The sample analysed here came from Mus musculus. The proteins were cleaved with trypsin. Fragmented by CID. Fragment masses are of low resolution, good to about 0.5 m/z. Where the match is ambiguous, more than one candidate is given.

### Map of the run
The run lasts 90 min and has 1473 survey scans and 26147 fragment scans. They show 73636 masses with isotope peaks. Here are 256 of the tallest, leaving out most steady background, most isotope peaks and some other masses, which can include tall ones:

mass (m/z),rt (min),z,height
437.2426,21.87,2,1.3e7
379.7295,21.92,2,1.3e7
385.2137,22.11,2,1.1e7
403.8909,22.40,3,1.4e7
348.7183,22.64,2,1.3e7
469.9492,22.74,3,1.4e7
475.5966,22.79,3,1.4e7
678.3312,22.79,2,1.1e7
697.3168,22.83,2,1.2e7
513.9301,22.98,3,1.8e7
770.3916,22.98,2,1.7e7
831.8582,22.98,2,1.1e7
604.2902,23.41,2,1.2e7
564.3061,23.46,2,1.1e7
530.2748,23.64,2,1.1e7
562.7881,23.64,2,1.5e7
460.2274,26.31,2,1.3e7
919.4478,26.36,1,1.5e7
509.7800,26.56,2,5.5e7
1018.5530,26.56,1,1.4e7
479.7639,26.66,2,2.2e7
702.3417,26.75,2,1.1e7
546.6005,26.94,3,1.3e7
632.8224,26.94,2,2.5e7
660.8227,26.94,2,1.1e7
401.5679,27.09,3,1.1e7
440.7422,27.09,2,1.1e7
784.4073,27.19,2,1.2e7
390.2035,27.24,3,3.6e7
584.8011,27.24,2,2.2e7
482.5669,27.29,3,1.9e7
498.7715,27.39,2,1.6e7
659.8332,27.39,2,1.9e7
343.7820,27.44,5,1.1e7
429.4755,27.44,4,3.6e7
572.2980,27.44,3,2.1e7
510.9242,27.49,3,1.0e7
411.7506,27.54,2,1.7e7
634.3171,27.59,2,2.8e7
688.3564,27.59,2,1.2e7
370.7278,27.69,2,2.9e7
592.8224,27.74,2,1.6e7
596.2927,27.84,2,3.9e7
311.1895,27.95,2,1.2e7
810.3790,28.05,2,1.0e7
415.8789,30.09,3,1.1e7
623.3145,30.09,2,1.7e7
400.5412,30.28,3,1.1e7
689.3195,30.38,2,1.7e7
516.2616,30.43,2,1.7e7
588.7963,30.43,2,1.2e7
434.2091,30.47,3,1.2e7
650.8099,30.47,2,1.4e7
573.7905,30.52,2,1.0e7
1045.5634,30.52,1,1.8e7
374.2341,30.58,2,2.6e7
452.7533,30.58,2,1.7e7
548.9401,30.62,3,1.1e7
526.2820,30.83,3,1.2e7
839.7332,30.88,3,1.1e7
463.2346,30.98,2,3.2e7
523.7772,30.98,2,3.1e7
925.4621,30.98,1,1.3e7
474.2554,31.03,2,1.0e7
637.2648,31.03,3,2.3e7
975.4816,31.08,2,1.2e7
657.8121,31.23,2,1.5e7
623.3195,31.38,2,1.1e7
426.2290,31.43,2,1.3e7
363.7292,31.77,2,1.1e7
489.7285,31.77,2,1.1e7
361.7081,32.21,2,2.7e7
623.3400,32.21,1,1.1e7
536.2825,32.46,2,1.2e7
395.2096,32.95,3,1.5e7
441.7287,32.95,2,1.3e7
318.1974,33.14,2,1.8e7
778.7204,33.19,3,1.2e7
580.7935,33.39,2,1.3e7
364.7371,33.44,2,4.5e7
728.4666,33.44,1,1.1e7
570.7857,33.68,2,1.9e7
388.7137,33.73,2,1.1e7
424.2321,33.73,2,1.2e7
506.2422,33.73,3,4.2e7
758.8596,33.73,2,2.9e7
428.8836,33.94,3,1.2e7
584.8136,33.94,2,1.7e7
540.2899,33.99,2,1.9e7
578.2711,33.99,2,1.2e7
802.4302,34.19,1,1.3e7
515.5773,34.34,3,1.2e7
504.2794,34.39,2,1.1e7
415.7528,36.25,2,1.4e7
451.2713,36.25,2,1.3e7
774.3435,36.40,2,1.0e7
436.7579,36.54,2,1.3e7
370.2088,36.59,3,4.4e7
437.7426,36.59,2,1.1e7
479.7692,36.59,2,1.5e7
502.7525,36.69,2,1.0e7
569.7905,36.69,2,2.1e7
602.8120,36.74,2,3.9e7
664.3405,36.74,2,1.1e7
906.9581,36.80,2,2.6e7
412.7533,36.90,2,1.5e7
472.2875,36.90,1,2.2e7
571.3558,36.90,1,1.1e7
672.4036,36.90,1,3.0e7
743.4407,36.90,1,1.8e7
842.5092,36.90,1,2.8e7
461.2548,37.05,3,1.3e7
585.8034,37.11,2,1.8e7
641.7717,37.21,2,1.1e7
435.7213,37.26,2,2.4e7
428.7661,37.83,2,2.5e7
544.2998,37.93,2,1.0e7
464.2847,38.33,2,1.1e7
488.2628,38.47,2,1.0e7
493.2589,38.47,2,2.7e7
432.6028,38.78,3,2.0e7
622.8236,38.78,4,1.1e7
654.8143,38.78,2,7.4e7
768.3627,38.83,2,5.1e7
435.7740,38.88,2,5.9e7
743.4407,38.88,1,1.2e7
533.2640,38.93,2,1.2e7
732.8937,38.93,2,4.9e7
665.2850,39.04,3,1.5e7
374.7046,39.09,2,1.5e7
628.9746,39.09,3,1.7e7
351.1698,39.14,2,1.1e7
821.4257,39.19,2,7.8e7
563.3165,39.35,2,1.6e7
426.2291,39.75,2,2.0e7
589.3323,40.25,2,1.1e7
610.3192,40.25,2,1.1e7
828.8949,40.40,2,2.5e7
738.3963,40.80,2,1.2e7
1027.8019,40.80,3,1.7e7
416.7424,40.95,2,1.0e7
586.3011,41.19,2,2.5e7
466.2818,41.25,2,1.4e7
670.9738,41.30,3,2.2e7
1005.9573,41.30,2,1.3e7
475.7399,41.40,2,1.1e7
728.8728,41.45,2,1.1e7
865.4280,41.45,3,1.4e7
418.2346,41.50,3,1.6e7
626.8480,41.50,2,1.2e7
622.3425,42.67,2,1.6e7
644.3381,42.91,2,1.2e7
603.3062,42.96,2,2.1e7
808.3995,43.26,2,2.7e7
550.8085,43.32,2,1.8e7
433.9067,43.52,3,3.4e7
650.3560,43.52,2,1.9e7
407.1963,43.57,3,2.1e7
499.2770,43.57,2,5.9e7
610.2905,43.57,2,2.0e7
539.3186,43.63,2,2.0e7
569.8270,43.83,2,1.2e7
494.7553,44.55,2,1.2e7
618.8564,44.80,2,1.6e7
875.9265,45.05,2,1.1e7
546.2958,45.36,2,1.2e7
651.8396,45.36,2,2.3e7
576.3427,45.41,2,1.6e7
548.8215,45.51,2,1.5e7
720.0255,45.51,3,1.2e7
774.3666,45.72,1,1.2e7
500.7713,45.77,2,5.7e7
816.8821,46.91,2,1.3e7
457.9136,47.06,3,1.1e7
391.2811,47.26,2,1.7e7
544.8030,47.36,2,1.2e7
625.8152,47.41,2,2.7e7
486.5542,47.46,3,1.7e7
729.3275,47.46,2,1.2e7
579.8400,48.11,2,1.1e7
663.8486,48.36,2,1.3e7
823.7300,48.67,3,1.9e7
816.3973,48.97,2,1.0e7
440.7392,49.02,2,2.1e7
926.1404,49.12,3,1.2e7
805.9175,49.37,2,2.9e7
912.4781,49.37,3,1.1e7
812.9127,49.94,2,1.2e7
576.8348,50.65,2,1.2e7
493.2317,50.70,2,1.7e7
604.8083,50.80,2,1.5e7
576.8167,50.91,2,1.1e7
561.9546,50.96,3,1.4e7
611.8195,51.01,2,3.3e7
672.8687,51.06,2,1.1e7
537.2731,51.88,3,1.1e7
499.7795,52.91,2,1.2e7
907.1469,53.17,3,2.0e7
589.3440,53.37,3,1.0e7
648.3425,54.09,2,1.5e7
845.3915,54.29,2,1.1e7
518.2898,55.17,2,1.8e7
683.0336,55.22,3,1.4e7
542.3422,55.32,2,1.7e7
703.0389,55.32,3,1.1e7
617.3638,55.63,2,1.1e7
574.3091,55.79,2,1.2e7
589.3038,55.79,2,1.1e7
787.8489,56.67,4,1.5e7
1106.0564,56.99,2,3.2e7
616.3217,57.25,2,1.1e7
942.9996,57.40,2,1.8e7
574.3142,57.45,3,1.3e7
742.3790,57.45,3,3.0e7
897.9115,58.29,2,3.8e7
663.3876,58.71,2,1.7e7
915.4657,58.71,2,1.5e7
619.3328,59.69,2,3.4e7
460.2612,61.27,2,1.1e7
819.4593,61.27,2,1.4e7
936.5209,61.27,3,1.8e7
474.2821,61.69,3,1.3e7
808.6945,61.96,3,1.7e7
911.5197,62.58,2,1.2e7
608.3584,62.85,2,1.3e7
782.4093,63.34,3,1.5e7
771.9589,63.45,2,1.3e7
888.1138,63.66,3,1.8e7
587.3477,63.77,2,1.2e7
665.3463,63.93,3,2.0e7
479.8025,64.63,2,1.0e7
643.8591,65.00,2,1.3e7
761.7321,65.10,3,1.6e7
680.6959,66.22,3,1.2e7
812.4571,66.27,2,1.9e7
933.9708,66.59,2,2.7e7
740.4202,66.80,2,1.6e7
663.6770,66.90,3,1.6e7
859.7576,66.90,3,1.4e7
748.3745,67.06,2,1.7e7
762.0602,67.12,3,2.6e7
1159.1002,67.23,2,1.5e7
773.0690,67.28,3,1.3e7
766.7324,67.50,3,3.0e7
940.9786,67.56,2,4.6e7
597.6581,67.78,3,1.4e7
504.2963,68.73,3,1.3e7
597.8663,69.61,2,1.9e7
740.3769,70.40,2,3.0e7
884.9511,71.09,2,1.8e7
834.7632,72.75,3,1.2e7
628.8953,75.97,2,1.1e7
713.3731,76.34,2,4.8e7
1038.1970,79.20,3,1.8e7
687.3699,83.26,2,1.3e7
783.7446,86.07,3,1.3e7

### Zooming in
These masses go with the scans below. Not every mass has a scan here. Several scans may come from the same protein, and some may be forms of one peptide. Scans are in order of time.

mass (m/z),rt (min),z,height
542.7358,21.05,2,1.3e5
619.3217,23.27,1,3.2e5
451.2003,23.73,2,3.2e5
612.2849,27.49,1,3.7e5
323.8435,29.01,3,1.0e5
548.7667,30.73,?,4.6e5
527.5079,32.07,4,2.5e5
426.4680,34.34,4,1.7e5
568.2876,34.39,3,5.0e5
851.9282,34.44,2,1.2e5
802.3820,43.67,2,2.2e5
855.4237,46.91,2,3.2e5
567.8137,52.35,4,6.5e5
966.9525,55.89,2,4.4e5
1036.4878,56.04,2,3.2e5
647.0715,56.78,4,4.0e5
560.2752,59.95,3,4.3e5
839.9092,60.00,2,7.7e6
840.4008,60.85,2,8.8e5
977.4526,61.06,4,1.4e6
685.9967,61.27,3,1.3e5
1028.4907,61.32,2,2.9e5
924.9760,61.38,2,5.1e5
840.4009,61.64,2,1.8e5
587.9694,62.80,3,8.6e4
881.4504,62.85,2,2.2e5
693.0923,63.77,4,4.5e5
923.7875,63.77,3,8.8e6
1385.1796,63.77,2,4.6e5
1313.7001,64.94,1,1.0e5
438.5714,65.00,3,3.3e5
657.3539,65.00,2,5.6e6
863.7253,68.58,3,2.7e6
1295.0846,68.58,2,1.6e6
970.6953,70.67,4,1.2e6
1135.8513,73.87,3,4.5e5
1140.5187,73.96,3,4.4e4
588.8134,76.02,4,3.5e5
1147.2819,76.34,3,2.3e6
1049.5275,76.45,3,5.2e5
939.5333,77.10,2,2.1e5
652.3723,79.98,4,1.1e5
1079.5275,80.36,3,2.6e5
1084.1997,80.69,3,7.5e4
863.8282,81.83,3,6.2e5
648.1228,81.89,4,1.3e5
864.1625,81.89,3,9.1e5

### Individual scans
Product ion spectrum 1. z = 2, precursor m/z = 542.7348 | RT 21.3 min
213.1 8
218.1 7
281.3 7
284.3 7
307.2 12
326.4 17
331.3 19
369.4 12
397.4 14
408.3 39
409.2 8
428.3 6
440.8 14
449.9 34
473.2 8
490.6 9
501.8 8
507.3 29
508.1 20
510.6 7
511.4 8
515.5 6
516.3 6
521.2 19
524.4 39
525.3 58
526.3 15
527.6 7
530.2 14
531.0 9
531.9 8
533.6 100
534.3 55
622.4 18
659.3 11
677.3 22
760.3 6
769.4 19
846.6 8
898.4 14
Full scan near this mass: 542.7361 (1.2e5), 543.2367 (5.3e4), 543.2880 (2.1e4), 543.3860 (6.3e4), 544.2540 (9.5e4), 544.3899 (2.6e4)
Match: GEEM[+15.9949]TLTC[+57.0215]K
Match confidence: secure
Peak assignments: 307.2 [y2], 408.3 [y3], 409.2 [y3 iso1], 440.8 [y7-18(2+)], 449.9 [y7(2+)], 521.2 [y4], 533.6 [precursor-18(2+)], 622.4 [y5], 659.3 [b6-18], 677.3 [b6], 760.3 [b7-18], 769.4 [y6], 898.4 [y7]

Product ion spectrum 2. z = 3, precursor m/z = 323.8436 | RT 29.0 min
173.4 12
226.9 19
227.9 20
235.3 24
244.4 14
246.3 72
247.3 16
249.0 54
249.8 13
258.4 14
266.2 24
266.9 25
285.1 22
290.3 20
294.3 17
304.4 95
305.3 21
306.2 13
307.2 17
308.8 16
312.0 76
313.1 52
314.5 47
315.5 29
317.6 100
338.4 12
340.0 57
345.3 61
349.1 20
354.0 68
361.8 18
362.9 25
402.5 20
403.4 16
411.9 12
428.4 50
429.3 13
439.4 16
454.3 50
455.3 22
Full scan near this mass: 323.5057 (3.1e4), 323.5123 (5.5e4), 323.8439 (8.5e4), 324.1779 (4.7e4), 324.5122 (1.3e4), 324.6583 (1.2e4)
Match: EHTAWVVK
Match confidence: probable
Peak assignments: 246.3 [y2], 266.2 [y4(2+)], 345.3 [y3], 362.9 [b6(2+)], 439.4 [b4]

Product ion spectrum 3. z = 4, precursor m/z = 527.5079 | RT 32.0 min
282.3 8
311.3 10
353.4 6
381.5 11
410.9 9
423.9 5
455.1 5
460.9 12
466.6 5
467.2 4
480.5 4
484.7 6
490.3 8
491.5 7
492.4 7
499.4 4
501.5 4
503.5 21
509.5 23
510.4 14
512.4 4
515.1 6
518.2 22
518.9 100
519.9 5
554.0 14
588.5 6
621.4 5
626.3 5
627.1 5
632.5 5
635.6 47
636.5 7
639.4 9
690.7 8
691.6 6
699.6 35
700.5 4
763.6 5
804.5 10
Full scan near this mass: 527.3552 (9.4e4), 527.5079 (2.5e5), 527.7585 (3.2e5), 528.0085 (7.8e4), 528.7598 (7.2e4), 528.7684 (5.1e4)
Match: PGTAGPTGAQYTPHSHQFPR
Match confidence: probable
Peak assignments: 410.9 [b10-18(2+)], 503.5 [y8(2+) or y13-18(3+)], 509.5 [y13(3+)], 554.0 [y9(2+)], 621.4 [b8-18], 635.6 [y10(2+)], 639.4 [b8], 699.6 [y11(2+)], 763.6 [y13(2+)]

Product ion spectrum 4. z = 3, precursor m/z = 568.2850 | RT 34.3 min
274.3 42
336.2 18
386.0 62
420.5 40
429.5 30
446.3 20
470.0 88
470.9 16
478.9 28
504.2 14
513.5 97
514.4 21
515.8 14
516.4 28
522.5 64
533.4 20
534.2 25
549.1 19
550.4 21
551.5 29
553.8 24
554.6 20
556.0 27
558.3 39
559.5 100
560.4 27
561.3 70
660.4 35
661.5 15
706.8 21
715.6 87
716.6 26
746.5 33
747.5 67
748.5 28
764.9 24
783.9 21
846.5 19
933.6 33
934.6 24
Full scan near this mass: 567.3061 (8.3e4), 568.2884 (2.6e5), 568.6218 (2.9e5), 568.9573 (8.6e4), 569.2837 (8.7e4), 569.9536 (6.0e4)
Match: HPEGHIVSVSVN[+0.9840]GDVR
Match confidence: secure
Peak assignments: 274.3 [y2], 336.2 [a3 or b6(2+)], 386.0 [b7(2+)], 429.5 [b8(2+)], 446.3 [y4], 470.0 [b9-18(2+)], 478.9 [b9(2+)], 513.5 [b10-18(2+)], 522.5 [b10(2+)], 558.3 [b5], 561.3 [y5], 660.4 [y6], 661.5 [y6 iso1], 715.6 [b14(2+)], 747.5 [y7], 748.5 [y7 iso1], 764.9 [b15(2+)], 783.9 [y15(2+)], 846.5 [y8], 933.6 [y9], 934.6 [y9 iso1]

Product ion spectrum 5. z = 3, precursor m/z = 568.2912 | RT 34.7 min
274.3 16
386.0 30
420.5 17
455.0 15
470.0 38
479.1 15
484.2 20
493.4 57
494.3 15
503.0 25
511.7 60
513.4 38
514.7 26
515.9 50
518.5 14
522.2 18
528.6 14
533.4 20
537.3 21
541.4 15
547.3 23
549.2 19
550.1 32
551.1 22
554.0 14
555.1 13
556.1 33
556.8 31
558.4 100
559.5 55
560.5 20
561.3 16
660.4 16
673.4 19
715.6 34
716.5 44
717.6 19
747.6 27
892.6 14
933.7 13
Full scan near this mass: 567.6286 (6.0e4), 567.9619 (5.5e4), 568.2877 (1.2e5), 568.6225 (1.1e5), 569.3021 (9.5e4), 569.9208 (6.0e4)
Match: HPEGHIVSVSVN[+0.9840]GDVR
Match confidence: outside chance
Peak assignments: 274.3 [y2], 386.0 [b7(2+)], 470.0 [b9-18(2+)], 479.1 [b9(2+)], 513.4 [b10-18(2+)], 522.2 [b10(2+)], 558.4 [b5], 660.4 [y6], 715.6 [b14(2+)], 747.6 [y7], 933.7 [y9]

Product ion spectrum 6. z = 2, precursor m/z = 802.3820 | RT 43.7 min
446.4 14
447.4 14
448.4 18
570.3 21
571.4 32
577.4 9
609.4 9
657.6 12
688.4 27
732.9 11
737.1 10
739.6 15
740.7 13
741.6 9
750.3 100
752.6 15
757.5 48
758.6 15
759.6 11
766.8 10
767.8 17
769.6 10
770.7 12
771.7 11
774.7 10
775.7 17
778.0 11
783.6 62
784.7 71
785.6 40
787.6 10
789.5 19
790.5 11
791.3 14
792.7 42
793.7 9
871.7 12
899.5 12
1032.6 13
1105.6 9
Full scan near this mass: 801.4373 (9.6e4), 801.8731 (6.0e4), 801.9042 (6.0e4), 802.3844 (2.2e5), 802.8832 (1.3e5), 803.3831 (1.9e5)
Match: no peptide assigned

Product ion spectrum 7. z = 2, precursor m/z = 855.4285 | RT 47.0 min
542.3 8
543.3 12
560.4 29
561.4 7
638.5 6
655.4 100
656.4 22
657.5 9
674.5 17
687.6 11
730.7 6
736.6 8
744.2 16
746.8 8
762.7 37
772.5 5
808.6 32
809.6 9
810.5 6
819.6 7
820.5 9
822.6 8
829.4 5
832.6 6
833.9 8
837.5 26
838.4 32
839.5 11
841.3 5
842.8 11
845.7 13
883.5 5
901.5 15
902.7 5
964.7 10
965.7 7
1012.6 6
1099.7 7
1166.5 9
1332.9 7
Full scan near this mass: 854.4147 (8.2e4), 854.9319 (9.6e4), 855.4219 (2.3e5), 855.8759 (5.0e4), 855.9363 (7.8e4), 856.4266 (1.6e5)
Match: GQPVDLSGM[+15.9949]PPAPADLK selected as M+1
Match confidence: outside chance
Peak assignments: 543.3 [y5], 655.4 [y13-18(2+)], 736.6 [b8-18], 762.7 [y15(2+)], 808.6 [y8], 809.6 [y8 iso1], 883.5 [b9-18], 901.5 [b9], 902.7 [b9 iso1], 1012.6 [y10], 1099.7 [y11], 1166.5 [b12]

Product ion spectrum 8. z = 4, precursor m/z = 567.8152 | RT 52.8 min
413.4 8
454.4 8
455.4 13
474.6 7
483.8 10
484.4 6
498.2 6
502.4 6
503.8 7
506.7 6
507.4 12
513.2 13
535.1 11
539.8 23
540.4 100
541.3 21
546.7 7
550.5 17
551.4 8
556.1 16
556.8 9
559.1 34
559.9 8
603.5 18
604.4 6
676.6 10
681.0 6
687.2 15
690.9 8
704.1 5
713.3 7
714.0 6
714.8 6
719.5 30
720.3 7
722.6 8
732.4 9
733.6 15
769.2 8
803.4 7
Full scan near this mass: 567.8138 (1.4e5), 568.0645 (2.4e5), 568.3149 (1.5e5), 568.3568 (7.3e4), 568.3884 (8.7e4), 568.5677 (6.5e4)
Match: LPLKEEN[+0.9840]GKEVLNAETIEIK
Match confidence: uncertain
Alternative assignments: LPLKEENGKEVLN[+0.9840]AETIEIK (outside chance)
These differ only in where the modification sits.
Peak assignments (first sequence): 502.4 [y4], 513.2 [b14(3+)], 603.5 [y5], 604.4 [y5 iso1], 676.6 [b12(2+)], 722.6 [y13(2+)], 732.4 [y6], 733.6 [b13(2+)], 769.2 [b14(2+)], 803.4 [y7]

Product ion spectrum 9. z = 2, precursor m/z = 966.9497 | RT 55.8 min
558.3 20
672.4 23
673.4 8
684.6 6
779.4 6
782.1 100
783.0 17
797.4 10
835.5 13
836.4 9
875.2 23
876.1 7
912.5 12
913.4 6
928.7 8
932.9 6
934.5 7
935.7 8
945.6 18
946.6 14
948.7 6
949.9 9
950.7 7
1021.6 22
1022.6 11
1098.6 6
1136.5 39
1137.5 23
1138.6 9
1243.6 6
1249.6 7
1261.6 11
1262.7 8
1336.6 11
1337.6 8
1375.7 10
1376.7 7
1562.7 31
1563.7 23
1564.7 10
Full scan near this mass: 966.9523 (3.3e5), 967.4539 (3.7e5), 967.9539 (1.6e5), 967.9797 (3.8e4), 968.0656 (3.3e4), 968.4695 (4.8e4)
Match: AIGEPESIDWYNPQGEK
Match confidence: secure
Peak assignments: 558.3 [y5], 672.4 [y6], 673.4 [y6 iso1], 779.4 [b8-18], 782.1 [y13(2+)], 797.4 [b8], 835.5 [y7], 836.4 [y7 iso1], 875.2 [y15(2+)], 912.5 [b9], 913.4 [b9 iso1], 1021.6 [y8], 1022.6 [y8 iso1], 1098.6 [b10], 1136.5 [y9], 1137.5 [y9 iso1], 1243.6 [b11-18], 1249.6 [y10], 1261.6 [b11], 1262.7 [b11 iso1], 1336.6 [y11], 1337.6 [y11 iso1], 1375.7 [b12], 1376.7 [b12 iso1], 1562.7 [y13], 1563.7 [y13 iso1]

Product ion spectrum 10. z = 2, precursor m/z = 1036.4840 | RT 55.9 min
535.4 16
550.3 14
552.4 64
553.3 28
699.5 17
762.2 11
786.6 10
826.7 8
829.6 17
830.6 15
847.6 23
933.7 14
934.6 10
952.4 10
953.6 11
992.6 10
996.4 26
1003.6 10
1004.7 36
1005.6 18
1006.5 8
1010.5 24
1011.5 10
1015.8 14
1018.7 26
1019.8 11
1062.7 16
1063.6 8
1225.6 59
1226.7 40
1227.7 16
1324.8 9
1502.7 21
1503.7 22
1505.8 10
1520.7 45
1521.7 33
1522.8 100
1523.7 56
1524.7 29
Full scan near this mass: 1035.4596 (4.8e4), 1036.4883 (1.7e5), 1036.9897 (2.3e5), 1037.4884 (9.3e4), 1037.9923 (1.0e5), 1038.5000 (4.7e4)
Match: LGYSEPTVYEFSM[+15.9949]PPKPN
Match confidence: secure
Peak assignments: 535.4 [y5-17], 550.3 [b5], 552.4 [y5], 553.3 [y5 iso1], 699.5 [y6], 762.2 [y13(2+)], 786.6 [y7], 826.7 [y14(2+)], 829.6 [b8-18], 847.6 [b8], 933.7 [y8], 934.6 [y8 iso1], 992.6 [b9-18], 1010.5 [b9], 1011.5 [b9 iso1], 1062.7 [y9], 1063.6 [y9 iso1], 1225.6 [y10], 1226.7 [y10 iso1], 1324.8 [y11], 1502.7 [b13-18], 1505.8 [y13-17], 1520.7 [b13], 1521.7 [b13 iso1], 1522.8 [y13], 1523.7 [y13 iso1]

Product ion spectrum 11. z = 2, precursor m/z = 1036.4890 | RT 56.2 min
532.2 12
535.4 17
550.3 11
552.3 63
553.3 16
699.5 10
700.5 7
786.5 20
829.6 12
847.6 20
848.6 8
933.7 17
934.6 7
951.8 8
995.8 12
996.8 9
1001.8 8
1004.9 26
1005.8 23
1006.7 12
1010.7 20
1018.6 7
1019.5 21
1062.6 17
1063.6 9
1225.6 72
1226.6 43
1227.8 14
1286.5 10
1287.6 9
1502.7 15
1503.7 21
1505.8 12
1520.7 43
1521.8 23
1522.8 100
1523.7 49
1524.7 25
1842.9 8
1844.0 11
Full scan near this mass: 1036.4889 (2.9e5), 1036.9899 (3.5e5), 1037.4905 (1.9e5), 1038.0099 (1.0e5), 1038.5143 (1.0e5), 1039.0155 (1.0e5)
Same precursor as scan 10 and at about the same time. The peaks in common include that scan's b13, y5, y6, y7, y8, y9, y10 and y13.
Match: LGYSEPTVYEFSM[+15.9949]PPKPN
Match confidence: secure
Peak assignments: 532.2 [b5-18], 535.4 [y5-17], 550.3 [b5], 552.3 [y5], 553.3 [y5 iso1], 699.5 [y6], 786.5 [y7], 829.6 [b8-18], 847.6 [b8], 848.6 [b8 iso1], 933.7 [y8], 934.6 [y8 iso1], 951.8 [y16(2+)], 1010.7 [b9], 1062.6 [y9], 1063.6 [y9 iso1], 1225.6 [y10], 1226.6 [y10 iso1], 1286.5 [b11], 1287.6 [b11 iso1], 1502.7 [b13-18], 1505.8 [y13-17], 1520.7 [b13], 1521.8 [b13 iso1], 1522.8 [y13], 1523.7 [y13 iso1], 1842.9 [b16]

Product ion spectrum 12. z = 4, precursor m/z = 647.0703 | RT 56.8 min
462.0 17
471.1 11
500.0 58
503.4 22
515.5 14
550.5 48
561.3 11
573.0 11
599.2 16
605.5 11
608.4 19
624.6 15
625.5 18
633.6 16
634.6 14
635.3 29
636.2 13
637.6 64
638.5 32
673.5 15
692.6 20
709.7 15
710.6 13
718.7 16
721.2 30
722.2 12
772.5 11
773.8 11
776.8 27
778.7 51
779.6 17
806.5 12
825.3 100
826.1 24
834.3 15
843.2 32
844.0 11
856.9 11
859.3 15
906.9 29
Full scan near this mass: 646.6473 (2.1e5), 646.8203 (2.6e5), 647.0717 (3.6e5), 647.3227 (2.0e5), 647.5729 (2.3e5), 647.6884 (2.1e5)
Match: unidentified

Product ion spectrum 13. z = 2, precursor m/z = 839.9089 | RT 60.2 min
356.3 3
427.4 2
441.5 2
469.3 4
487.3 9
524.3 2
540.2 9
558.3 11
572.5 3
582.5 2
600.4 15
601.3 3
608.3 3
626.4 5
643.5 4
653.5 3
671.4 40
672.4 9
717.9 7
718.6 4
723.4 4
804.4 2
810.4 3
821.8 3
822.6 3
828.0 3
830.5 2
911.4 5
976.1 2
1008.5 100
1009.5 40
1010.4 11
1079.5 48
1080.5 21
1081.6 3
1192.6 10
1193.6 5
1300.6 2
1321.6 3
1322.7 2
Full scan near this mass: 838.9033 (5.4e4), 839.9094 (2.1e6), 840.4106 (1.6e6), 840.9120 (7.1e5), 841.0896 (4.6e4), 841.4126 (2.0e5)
Match: MILEIAPTSDNDFGR
Match confidence: secure
Peak assignments: 469.3 [b4-18], 487.3 [b4], 540.2 [y10(2+)], 572.5 [a5], 582.5 [b5-18], 600.4 [b5], 601.3 [b5 iso1], 608.3 [y5], 643.5 [a6], 653.5 [b6-18], 671.4 [b6], 672.4 [b6 iso1], 717.9 [y13(2+)], 723.4 [y6], 810.4 [y7], 911.4 [y8], 1008.5 [y9], 1009.5 [y9 iso1], 1079.5 [y10], 1080.5 [y10 iso1], 1192.6 [y11], 1193.6 [y11 iso1], 1300.6 [b12], 1321.6 [y12], 1322.7 [y12 iso1]

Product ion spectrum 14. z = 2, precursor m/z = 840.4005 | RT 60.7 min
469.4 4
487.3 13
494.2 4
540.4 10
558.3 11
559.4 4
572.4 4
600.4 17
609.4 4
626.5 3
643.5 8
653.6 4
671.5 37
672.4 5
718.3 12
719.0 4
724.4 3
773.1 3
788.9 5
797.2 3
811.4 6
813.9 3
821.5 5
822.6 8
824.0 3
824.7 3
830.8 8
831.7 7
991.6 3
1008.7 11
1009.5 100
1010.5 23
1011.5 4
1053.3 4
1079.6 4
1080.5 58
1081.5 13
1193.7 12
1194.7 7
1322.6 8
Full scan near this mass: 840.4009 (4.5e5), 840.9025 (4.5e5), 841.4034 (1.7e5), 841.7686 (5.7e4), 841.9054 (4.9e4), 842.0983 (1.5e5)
Against scan 13, this peptide measures about 0.98 Da heavier. Recurring here: that scan's b4, b5, b6 and y13(2+).
Match: MILEIAPTSDN[+0.9840]DFGR
Match confidence: secure
Peak assignments: 469.4 [b4-18], 487.3 [b4], 572.4 [a5], 600.4 [b5], 609.4 [y5], 643.5 [a6], 653.6 [b6-18], 671.5 [b6], 672.4 [b6 iso1], 718.3 [y13(2+)], 724.4 [y6], 811.4 [y7], 991.6 [y9-18], 1009.5 [y9], 1010.5 [y9 iso1], 1080.5 [y10], 1081.5 [y10 iso1], 1193.7 [y11], 1194.7 [y11 iso1], 1322.6 [y12]

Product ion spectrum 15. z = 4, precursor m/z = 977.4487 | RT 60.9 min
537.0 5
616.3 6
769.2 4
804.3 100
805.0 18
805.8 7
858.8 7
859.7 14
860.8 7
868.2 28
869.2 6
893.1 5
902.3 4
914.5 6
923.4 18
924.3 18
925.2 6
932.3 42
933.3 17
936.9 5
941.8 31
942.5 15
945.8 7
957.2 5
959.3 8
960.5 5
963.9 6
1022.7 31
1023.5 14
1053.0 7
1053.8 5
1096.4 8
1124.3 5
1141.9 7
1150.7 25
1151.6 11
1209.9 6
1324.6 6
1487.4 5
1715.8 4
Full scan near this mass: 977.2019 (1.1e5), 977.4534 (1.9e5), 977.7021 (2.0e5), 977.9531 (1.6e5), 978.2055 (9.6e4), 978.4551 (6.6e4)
Match: YDEEGGGEEDQDYDLSQ[+0.9840]LQQPDTVEPDAIKPVGIR
Match confidence: outside chance
Alternative assignments: YDEEGGGEEDQDYDLSQLQ[+0.9840]QPDTVEPDAIKPVGIR (outside chance); YDEEGGGEEDQDYDLSQLQQPDTVEPDAIKPVGIR selected as M+1 (outside chance); YDEEGGGEEDQDYDLSQLQQ[+0.9840]PDTVEPDAIKPVGIR (outside chance)
Peak assignments (first sequence): 537.0 [b4], 769.2 [y21(3+)], 804.3 [y15(2+)], 868.2 [y16(2+)], 923.4 [y17-18(2+) or y17-17(2+)], 932.3 [y17(2+)], 1022.7 [b18(2+)], 1053.0 [y19(2+)], 1096.4 [y20(2+)], 1124.3 [y31(3+)], 1141.9 [b20-18(2+)], 1150.7 [b20(2+)], 1324.6 [b12], 1487.4 [b13], 1715.8 [b15]

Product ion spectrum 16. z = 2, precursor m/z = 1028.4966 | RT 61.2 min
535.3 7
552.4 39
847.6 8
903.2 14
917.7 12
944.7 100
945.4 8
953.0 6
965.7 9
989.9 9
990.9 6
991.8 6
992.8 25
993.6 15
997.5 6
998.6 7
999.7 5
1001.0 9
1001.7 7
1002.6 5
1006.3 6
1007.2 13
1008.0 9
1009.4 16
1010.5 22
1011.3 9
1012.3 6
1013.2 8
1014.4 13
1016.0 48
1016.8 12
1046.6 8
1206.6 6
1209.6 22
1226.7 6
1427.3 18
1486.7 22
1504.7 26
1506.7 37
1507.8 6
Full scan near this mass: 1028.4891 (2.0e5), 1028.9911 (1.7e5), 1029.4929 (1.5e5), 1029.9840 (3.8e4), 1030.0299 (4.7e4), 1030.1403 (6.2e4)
Against scan 10, the neutral mass is about 15.97 Da lighter. Recurring here: that scan's b8, b9 and y5. Moved by the same mass: that scan's b13 to 1504.7, y8 to 917.7, y9 to 1046.6, y10 to 1209.6, y13 to 1506.7.
Match: LGYSEPTVYEFSMPPKPN
Match confidence: probable
Peak assignments: 535.3 [y5-17], 552.4 [y5], 847.6 [b8], 917.7 [y8], 1010.5 [b9], 1011.3 [b9 iso1], 1046.6 [y9], 1209.6 [y10], 1486.7 [b13-18], 1504.7 [b13], 1506.7 [y13], 1507.8 [y13 iso1]

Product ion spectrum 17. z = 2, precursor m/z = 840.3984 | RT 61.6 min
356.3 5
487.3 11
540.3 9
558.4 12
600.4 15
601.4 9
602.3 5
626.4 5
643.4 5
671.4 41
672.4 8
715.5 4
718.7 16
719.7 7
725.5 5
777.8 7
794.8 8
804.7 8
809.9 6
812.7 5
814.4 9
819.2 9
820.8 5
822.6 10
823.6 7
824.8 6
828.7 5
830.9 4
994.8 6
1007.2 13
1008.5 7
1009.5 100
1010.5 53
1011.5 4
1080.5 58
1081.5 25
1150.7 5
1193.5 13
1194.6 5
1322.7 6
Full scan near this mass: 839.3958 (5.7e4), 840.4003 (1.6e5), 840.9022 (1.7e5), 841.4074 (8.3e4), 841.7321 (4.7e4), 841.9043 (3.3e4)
The same precursor as scan 14. The peaks in common include scan 14's b4, b5, b6, y9, y10, y11, y12 and y13(2+).
Match: MILEIAPTSDN[+0.9840]DFGR
Match confidence: favoured
Peak assignments: 487.3 [b4], 600.4 [b5], 643.4 [a6], 671.4 [b6], 672.4 [b6 iso1], 718.7 [y13(2+)], 1009.5 [y9], 1010.5 [y9 iso1], 1080.5 [y10], 1081.5 [y10 iso1], 1193.5 [y11], 1194.6 [y11 iso1], 1322.7 [y12]

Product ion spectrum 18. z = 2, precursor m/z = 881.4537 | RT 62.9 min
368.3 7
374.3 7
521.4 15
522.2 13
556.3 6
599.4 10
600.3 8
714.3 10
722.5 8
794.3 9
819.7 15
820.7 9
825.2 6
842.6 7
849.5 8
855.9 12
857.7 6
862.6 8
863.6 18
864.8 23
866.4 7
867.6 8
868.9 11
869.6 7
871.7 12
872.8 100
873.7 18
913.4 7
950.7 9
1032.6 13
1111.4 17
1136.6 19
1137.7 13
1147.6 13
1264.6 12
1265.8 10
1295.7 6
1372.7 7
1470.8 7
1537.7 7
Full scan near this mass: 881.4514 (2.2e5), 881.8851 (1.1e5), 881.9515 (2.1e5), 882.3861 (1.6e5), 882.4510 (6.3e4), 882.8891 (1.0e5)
Match: QQGALQGEMNALFVQK
Match confidence: probable
Peak assignments: 368.3 [b4-17], 374.3 [y3], 521.4 [y4], 794.3 [b8-18], 819.7 [y7], 820.7 [y7 iso1], 872.8 [precursor-18(2+)], 950.7 [y8], 1111.4 [b11-17], 1136.6 [y10], 1137.7 [y10 iso1], 1264.6 [y11], 1265.8 [y11 iso1], 1470.8 [b14-17]

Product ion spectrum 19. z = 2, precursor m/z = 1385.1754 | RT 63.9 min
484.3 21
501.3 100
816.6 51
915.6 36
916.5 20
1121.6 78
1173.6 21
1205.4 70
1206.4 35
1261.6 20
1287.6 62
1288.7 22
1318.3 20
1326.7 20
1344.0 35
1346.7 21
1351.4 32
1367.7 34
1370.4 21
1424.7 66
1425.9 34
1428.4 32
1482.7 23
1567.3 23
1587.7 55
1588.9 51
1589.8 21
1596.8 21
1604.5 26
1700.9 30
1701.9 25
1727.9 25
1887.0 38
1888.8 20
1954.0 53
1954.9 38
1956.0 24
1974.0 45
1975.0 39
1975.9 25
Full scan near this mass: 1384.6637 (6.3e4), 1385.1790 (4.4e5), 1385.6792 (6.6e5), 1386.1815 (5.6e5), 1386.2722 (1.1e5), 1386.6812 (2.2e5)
Match: VSSSPAPAVSWLYHNEEVTTIPDNR
Match confidence: probable
Peak assignments: 484.3 [y4-17], 501.3 [y4], 816.6 [y7], 915.6 [y8], 916.5 [y8 iso1], 1173.6 [y10], 1205.4 [y21(2+)], 1287.6 [y11], 1288.7 [y11 iso1], 1326.7 [y24-18(2+)], 1424.7 [y12], 1425.9 [y12 iso1], 1482.7 [b14], 1587.7 [y13], 1588.9 [y13 iso1], 1596.8 [b15], 1700.9 [y14], 1701.9 [y14 iso1], 1887.0 [y15], 1954.0 [b18], 1954.9 [b18 iso1], 1974.0 [y16], 1975.0 [y16 iso1]

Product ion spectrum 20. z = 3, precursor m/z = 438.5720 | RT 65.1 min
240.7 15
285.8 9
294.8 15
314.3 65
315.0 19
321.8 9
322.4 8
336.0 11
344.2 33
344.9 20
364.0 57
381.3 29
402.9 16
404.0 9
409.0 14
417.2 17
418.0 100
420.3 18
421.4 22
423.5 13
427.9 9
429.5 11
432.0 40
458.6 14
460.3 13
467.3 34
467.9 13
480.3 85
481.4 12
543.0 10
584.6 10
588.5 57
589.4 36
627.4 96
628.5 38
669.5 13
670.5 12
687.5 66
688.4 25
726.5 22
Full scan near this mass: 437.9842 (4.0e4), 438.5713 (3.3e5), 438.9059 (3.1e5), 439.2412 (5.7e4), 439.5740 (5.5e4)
Match: QAFLQVFVQPH
Match confidence: secure
Peak assignments: 240.7 [y4(2+)], 294.8 [b5(2+)], 314.3 [y5(2+)], 344.2 [b6(2+)], 364.0 [y6(2+)], 381.3 [y3], 418.0 [b7(2+)], 427.9 [y7(2+)], 458.6 [b8-18(2+)], 460.3 [b4], 467.3 [b8(2+)], 480.3 [y4], 481.4 [y4 iso1], 588.5 [b5], 627.4 [y5], 628.5 [y5 iso1], 687.5 [b6], 688.4 [b6 iso1], 726.5 [y6]

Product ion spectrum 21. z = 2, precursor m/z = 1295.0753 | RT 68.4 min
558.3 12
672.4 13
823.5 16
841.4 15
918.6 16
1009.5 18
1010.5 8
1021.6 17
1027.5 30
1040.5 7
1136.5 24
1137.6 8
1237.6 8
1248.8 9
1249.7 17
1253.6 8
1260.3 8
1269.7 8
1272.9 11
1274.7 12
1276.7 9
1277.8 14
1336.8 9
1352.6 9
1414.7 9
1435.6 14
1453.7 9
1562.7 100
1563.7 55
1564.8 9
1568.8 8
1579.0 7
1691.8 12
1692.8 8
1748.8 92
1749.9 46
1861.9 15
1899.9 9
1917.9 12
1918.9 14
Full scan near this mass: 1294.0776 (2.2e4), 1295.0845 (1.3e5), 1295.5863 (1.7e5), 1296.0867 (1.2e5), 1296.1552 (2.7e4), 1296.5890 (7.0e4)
Relative to scan 9, this peptide measures about 656.25 Da heavier. Recurring here: that scan's y5, y6, y8, y9, y10, y11 and y13. Moved by the same mass: scan 9's b8 to 1453.7 (b13 here), b9 to 1568.8 (b14 here), b11 to 1917.9 (b16 here).
Match: FFTC[+57.0215]TAIGEPESIDWYNPQGEK
Match confidence: probable
Peak assignments: 558.3 [y5], 672.4 [y6], 823.5 [b7-18], 841.4 [b7], 1009.5 [b9-18], 1010.5 [b9-18 iso1], 1021.6 [y8], 1027.5 [b9], 1136.5 [y9], 1137.6 [y9 iso1], 1249.7 [y10], 1253.6 [b11], 1336.8 [y11], 1453.7 [b13], 1562.7 [y13], 1563.7 [y13 iso1], 1568.8 [b14], 1691.8 [y14], 1692.8 [y14 iso1], 1748.8 [y15], 1749.9 [y15 iso1], 1861.9 [y16], 1899.9 [b16-18], 1917.9 [b16], 1918.9 [b16 iso1]

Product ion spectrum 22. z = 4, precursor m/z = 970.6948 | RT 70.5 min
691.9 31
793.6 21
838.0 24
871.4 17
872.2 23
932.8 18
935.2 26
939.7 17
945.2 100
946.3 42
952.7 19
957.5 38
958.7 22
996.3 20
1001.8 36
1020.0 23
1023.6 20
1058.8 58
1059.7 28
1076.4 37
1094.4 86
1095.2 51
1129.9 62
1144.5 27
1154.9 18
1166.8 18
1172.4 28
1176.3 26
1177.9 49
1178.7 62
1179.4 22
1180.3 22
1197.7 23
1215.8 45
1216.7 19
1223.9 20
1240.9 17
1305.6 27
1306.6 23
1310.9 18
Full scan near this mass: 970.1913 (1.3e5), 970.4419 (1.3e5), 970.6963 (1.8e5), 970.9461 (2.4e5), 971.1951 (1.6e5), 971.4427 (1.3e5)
Match: AYITC[+57.0215]DSFSSATESTAAN[+0.9840]IFPVLEDHTSENKTDEK
Match confidence: uncertain
Alternative assignments: AYITC[+57.0215]DSFSSATESTAANIFPVLEDHTSENKTDEK selected as M+1 (outside chance); AYITC[+57.0215]DSFSSATESTAANIFPVLEDHTSEN[+0.9840]KTDEK (outside chance)
Peak assignments (first sequence): 871.4 [y15(2+)], 945.2 [y16(2+)], 996.3 [b19(2+)], 1001.8 [y17(2+)], 1058.8 [y18(2+)], 1094.4 [y19(2+)], 1129.9 [y20(2+)]

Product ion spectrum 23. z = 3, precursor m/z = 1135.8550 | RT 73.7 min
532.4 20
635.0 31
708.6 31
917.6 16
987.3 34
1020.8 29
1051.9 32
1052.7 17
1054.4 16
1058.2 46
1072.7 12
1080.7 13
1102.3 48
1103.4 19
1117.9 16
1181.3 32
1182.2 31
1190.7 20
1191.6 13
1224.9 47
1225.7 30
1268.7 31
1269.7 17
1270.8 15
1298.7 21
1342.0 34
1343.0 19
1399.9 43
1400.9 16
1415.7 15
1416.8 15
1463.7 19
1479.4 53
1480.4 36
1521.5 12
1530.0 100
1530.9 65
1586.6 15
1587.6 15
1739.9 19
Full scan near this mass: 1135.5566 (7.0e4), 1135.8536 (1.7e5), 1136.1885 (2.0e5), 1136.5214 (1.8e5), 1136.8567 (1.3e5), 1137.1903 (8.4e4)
Match: AYITC[+57.0215]DSFSSATESTAANIFPVLEDHTSENK
Match confidence: probable
Peak assignments: 635.0 [y11(2+)], 708.6 [y12(2+)], 987.3 [y18(2+)], 1051.9 [y19(2+)], 1054.4 [y9-18], 1058.2 [y29(3+)], 1072.7 [y9], 1102.3 [y20(2+)], 1117.9 [b21(2+)], 1181.3 [y22(2+)], 1224.9 [y23(2+)], 1268.7 [y11], 1269.7 [y11 iso1], 1342.0 [y25(2+)], 1415.7 [y12], 1416.8 [y12 iso1], 1479.4 [y27(2+)], 1530.0 [y28(2+)], 1586.6 [y29(2+)]

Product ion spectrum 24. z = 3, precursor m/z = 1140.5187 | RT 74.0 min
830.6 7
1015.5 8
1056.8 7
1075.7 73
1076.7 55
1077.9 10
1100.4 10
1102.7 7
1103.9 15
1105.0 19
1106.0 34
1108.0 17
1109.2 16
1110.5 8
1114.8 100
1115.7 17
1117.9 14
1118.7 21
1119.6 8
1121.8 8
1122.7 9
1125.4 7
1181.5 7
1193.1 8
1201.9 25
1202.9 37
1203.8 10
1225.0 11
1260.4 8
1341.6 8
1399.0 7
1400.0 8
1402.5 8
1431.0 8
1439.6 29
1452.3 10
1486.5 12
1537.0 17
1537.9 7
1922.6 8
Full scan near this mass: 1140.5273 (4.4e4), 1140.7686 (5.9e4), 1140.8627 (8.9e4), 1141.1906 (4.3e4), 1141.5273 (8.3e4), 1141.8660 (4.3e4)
Match: AYITC[+71.0371]DSFSSATESTAANIFPVLEDHTSENK
Match confidence: outside chance
Peak assignments: 830.6 [y7], 1125.4 [b21(2+)], 1181.5 [y22(2+)], 1225.0 [y23(2+)], 1341.6 [y25(2+)], 1399.0 [y26(2+)], 1486.5 [y27(2+)], 1537.0 [y28(2+)]

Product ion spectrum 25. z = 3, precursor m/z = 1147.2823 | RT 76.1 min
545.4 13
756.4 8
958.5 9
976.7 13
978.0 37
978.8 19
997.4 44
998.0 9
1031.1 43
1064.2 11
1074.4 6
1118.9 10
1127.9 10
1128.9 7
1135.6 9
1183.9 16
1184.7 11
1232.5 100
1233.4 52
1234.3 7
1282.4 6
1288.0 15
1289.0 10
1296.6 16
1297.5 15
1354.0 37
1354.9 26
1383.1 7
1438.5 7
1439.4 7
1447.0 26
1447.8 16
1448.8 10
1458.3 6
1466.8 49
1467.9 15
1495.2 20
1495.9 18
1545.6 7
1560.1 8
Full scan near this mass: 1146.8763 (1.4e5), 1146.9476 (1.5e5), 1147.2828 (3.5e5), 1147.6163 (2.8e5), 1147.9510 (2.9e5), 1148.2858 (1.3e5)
Match: YSVTGPGADQPPTGIFIINPISGQ[+0.9840]LSVTKPLDR
Match confidence: uncertain
Alternative assignments: YSVTGPGADQPPTGIFIIN[+0.9840]PISGQLSVTKPLDR (outside chance); YSVTGPGADQPPTGIFIINPISGQLSVTKPLDR selected as M+1 (outside chance)
Peak assignments (first sequence): 756.4 [y14(2+)], 958.5 [b10-18], 997.4 [y29(3+)], 1031.1 [y30(3+)], 1064.2 [y31(3+)], 1135.6 [y21(2+)], 1232.5 [y23(2+)], 1288.0 [y24-18(2+)], 1296.6 [y24(2+)], 1354.0 [y25(2+)], 1466.8 [y28(2+)], 1495.2 [y29(2+)], 1545.6 [y30(2+)]

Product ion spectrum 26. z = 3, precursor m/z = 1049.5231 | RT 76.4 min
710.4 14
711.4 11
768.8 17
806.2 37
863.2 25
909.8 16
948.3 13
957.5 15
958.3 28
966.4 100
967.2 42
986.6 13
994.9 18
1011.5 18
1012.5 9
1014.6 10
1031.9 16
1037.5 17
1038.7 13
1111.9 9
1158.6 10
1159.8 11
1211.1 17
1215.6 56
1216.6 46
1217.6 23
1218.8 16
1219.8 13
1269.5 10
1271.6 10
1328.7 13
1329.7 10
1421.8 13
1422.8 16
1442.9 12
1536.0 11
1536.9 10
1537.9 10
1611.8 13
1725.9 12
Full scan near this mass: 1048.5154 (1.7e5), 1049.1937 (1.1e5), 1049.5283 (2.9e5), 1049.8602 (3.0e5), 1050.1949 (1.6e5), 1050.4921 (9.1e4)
Match: FQEHLQLQNLGIN[+0.9840]PANIGFSTLTMESDK
Match confidence: uncertain
Alternative assignments: FQEHLQLQNLGINPAN[+0.9840]IGFSTLTMESDK (outside chance)
These differ only in where the modification sits.
Peak assignments (first sequence): 710.4 [y6], 806.2 [y15(2+)], 957.5 [b17-18(2+)], 966.4 [b17(2+)], 1011.5 [y9], 1012.5 [y9 iso1], 1158.6 [y10], 1215.6 [y11], 1216.6 [y11 iso1], 1328.7 [y12], 1329.7 [y12 iso1], 1421.8 [b12], 1725.9 [y16]

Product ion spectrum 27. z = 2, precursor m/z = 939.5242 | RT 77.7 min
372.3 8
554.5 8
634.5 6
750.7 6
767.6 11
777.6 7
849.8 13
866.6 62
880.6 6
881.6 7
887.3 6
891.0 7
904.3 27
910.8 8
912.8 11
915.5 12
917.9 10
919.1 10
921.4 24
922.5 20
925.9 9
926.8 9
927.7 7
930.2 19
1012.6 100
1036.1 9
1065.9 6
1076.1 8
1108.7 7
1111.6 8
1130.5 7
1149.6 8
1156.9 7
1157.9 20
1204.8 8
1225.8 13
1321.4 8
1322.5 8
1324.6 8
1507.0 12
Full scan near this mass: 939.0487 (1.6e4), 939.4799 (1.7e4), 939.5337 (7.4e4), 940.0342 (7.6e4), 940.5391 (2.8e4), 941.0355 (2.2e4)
Match: DIIVIVNVPPAIMMPQK
Match confidence: probable
Peak assignments: 372.3 [y3], 554.5 [b5], 634.5 [y5], 750.7 [b7-17], 767.6 [b7], 866.6 [b8], 915.5 [y8], 1012.6 [y9], 1111.6 [y10], 1225.8 [y11], 1507.0 [b14]

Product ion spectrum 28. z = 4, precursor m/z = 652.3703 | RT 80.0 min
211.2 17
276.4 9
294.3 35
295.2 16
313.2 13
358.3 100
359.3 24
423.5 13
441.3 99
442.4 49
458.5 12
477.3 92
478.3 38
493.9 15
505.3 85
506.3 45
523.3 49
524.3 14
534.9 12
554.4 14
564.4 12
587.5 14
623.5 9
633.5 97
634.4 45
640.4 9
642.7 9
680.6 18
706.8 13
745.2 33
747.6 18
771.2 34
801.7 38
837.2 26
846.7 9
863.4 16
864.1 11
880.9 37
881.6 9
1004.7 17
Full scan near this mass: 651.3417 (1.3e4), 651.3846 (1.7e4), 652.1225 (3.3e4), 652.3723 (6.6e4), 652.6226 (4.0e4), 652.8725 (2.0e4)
Match: VPLLLPNVSALESQIEM[+15.9949]GN[+0.9840]IVKPK
Match confidence: outside chance
Alternative assignments: VPLLLPNVSALESQIEM[+15.9949]GNIVKPK selected as M+1 (outside chance); VPLLLPNVSALESQ[+0.9840]IEM[+15.9949]GNIVKPK (outside chance)
Peak assignments (first sequence): 423.5 [b4], 633.5 [b6], 634.4 [b6 iso1], 745.2 [y13(2+)], 747.6 [b7], 846.7 [b8], 880.9 [y16(2+)], 1004.7 [b10]

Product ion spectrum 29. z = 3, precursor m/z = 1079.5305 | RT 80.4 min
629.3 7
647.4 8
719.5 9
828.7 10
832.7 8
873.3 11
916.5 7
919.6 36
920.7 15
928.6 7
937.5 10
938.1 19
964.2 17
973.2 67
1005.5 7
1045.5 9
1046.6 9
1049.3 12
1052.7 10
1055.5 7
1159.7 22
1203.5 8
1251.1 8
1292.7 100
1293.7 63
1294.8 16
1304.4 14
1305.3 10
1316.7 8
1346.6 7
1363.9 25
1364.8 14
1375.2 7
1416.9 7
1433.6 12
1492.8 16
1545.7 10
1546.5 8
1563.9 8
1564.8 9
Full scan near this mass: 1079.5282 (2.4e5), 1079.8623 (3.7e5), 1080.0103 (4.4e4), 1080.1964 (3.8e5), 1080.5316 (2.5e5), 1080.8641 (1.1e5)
Match: EEIKEPESFNAAAQEAEAPYISIAC[+57.0215]DLIK
Match confidence: secure
Peak assignments: 629.3 [b5], 719.5 [y6], 828.7 [b15-18(2+)], 832.7 [y7], 873.3 [b16(2+)], 919.6 [y8], 920.7 [y8 iso1], 928.6 [b17-18(2+)], 937.5 [b17(2+) or y17-18(2+)], 964.2 [b18-18(2+)], 973.2 [b18(2+)], 1159.7 [b21(2+)], 1292.7 [y11], 1293.7 [y11 iso1], 1363.9 [y12], 1364.8 [y12 iso1], 1375.2 [b25(2+)], 1416.9 [b13], 1433.6 [y26(2+)], 1492.8 [y13], 1545.7 [b28(2+) or y28-18(2+)], 1563.9 [y14], 1564.8 [y14 iso1]

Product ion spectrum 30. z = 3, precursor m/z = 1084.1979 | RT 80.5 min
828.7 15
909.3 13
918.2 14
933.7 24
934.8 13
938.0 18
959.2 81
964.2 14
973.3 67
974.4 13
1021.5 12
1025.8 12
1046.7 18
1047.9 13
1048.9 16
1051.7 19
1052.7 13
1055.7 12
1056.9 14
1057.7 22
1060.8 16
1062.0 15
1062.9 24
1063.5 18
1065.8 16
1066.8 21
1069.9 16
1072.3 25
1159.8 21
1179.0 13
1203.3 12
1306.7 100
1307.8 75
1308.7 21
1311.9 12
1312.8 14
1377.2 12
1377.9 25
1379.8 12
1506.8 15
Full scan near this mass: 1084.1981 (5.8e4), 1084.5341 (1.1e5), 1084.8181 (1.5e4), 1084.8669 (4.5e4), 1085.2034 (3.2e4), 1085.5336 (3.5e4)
Match: EEIKEPESFNAAAQEAEAPYISIAC[+71.0371]DLIK
Match confidence: outside chance
Peak assignments: 918.2 [y16(2+)], 933.7 [y8], 934.8 [y8 iso1], 964.2 [b18-18(2+)], 973.3 [b18(2+)], 1021.5 [b19(2+)], 1046.7 [y9], 1159.8 [b21(2+)], 1203.3 [b22(2+)], 1306.7 [y11], 1307.8 [y11 iso1], 1311.9 [y24(2+)], 1377.9 [y12], 1506.8 [y13]

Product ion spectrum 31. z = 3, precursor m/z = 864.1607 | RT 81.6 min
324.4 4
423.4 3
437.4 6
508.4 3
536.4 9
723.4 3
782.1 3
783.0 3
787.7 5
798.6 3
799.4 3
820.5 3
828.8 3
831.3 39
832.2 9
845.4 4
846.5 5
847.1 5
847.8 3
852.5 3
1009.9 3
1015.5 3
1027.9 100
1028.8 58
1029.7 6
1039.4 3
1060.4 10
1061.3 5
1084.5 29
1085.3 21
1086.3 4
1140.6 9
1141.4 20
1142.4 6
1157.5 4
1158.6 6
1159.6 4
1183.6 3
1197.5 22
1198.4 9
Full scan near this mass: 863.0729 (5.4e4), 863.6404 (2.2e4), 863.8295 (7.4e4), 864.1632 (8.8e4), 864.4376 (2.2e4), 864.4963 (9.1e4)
Match: VPLLLPNVSALESQIEMGNIVKPK selected as M+1
Match confidence: favoured
Peak assignments: 423.4 [b4], 536.4 [b5], 798.6 [y22(3+)], 831.3 [y23(3+)], 846.5 [b8], 852.5 [b16(2+)], 1015.5 [y9], 1027.9 [y19(2+)], 1060.4 [b20(2+)], 1084.5 [y20(2+)], 1140.6 [y21(2+)], 1197.5 [y22(2+)]

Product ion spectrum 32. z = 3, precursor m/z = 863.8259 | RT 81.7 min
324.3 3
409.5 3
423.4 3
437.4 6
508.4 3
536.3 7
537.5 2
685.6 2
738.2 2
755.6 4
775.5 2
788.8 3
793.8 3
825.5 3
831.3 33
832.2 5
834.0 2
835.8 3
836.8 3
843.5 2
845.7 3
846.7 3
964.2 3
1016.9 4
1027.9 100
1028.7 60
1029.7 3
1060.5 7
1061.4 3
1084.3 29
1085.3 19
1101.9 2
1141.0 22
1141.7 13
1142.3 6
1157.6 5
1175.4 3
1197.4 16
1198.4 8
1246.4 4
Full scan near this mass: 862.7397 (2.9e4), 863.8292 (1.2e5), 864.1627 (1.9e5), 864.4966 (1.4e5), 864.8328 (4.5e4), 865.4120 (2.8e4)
Match: VPLLLPNVSALESQIEMGNIVKPK
Match confidence: probable
Peak assignments: 423.4 [b4], 536.3 [b5], 537.5 [b5 iso1], 755.6 [y7], 831.3 [y23(3+)], 843.5 [b16-18(2+)], 1027.9 [y19(2+)], 1084.3 [y20(2+)], 1141.0 [y21(2+)], 1197.4 [y22(2+)]

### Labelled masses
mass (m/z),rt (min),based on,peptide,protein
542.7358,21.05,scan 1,GEEM[+15.9949]TLTC[+57.0215]K,Ncam2
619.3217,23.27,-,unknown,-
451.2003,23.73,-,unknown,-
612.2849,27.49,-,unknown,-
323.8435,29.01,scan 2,EHTAWVVK,Rptor
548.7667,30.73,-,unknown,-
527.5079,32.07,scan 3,PGTAGPTGAQYTPHSHQFPR,Rptor
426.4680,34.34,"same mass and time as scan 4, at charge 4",HPEGHIVSVSVN[+0.9840]GDVR,Rptor
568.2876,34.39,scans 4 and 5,HPEGHIVSVSVN[+0.9840]GDVR,Rptor
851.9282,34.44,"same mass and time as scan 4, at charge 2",HPEGHIVSVSVN[+0.9840]GDVR,Rptor
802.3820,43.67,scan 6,unknown,-
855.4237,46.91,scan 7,GQPVDLSGM[+15.9949]PPAPADLK selected as M+1 (only a guess),"Cc2d1b, if the peptide is right"
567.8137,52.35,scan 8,LPLKEEN[+0.9840]GKEVLNAETIEIK (only a guess),"Ncam2, if the peptide is right"
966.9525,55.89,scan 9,AIGEPESIDWYNPQGEK,Ncam2
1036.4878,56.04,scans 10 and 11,LGYSEPTVYEFSM[+15.9949]PPKPN,Ncam2
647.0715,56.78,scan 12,unknown,-
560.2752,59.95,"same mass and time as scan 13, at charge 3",MILEIAPTSDNDFGR,Ncam2
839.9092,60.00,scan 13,MILEIAPTSDNDFGR,Ncam2
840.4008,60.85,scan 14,MILEIAPTSDN[+0.9840]DFGR,Ncam2
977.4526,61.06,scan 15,YDEEGGGEEDQDYDLSQ[+0.9840]LQQPDTVEPDAIKPVGIR (only a guess),"Cdh2, if the peptide is right"
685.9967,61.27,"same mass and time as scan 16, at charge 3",LGYSEPTVYEFSMPPKPN,Ncam2
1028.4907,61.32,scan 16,LGYSEPTVYEFSMPPKPN,Ncam2
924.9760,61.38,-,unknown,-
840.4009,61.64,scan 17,MILEIAPTSDN[+0.9840]DFGR (uncertain),"Ncam2, if the peptide is right"
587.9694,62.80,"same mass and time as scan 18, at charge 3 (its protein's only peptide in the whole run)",QQGALQGEMNALFVQK,Plch2 (or a close relative) (rests on one peptide)
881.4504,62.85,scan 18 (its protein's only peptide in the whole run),QQGALQGEMNALFVQK,Plch2 (or a close relative) (rests on one peptide)
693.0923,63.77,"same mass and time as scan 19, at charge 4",VSSSPAPAVSWLYHNEEVTTIPDNR,Ncam2
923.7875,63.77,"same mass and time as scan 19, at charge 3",VSSSPAPAVSWLYHNEEVTTIPDNR,Ncam2
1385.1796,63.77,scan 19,VSSSPAPAVSWLYHNEEVTTIPDNR,Ncam2
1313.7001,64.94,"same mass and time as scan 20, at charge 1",QAFLQVFVQPH,Ncam2
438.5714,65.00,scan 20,QAFLQVFVQPH,Ncam2
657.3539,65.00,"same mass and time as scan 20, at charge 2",QAFLQVFVQPH,Ncam2
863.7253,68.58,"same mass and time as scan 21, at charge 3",FFTC[+57.0215]TAIGEPESIDWYNPQGEK,Ncam2
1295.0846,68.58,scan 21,FFTC[+57.0215]TAIGEPESIDWYNPQGEK,Ncam2
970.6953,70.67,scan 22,AYITC[+57.0215]DSFSSATESTAAN[+0.9840]IFPVLEDHTSENKTDEK (only a guess),"Rtn4, if the peptide is right"
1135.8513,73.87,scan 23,AYITC[+57.0215]DSFSSATESTAANIFPVLEDHTSENK,Rtn4
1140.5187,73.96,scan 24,AYITC[+71.0371]DSFSSATESTAANIFPVLEDHTSENK (only a guess),"Rtn4, if the peptide is right"
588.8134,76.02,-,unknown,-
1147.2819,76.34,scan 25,YSVTGPGADQPPTGIFIINPISGQ[+0.9840]LSVTKPLDR (only a guess),"Cdh2, if the peptide is right"
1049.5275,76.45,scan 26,FQEHLQLQNLGIN[+0.9840]PANIGFSTLTMESDK (only a guess),"Cltc, if the peptide is right"
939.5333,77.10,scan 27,DIIVIVNVPPAIMMPQK,Ncam2
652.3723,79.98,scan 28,VPLLLPNVSALESQIEM[+15.9949]GN[+0.9840]IVKPK (only a guess),"Rtn4, if the peptide is right"
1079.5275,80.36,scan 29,EEIKEPESFNAAAQEAEAPYISIAC[+57.0215]DLIK,Rtn4
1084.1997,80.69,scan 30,EEIKEPESFNAAAQEAEAPYISIAC[+71.0371]DLIK (only a guess),"Rtn4, if the peptide is right"
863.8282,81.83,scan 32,VPLLLPNVSALESQIEMGNIVKPK,Rtn4
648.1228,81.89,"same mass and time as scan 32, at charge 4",VPLLLPNVSALESQIEMGNIVKPK,Rtn4
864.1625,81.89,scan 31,VPLLLPNVSALESQIEMGNIVKPK selected as M+1 (uncertain),"Rtn4, if the peptide is right"

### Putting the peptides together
- Scans 1, 9, 10, 11, 13, 14, 16, 19, 20, 21 and 27: 8 peptides of Neural cell adhesion molecule 2 (Ncam2, O35136). These scans cover residues 39-60, 138-162, 200-216, 225-233, 293-303, 458-472 and 672-689 of its 837 residues. Scans 8 and 17 may belong here too.
- Scans 2, 3 and 4: 3 peptides of Regulatory-associated protein of mTOR (Rptor, Q8K4Q0). These scans cover residues 906-925, 1209-1216 and 1222-1237 of its 1335 residues. Scan 5 may belong here too.
- Scans 23, 29 and 32: 3 peptides of Reticulon-4 (Rtn4, Q99P72). These scans cover residues 440-470, 653-681 and 918-941 of its 1162 residues. Scans 22, 24, 28, 30 and 31 may belong here too.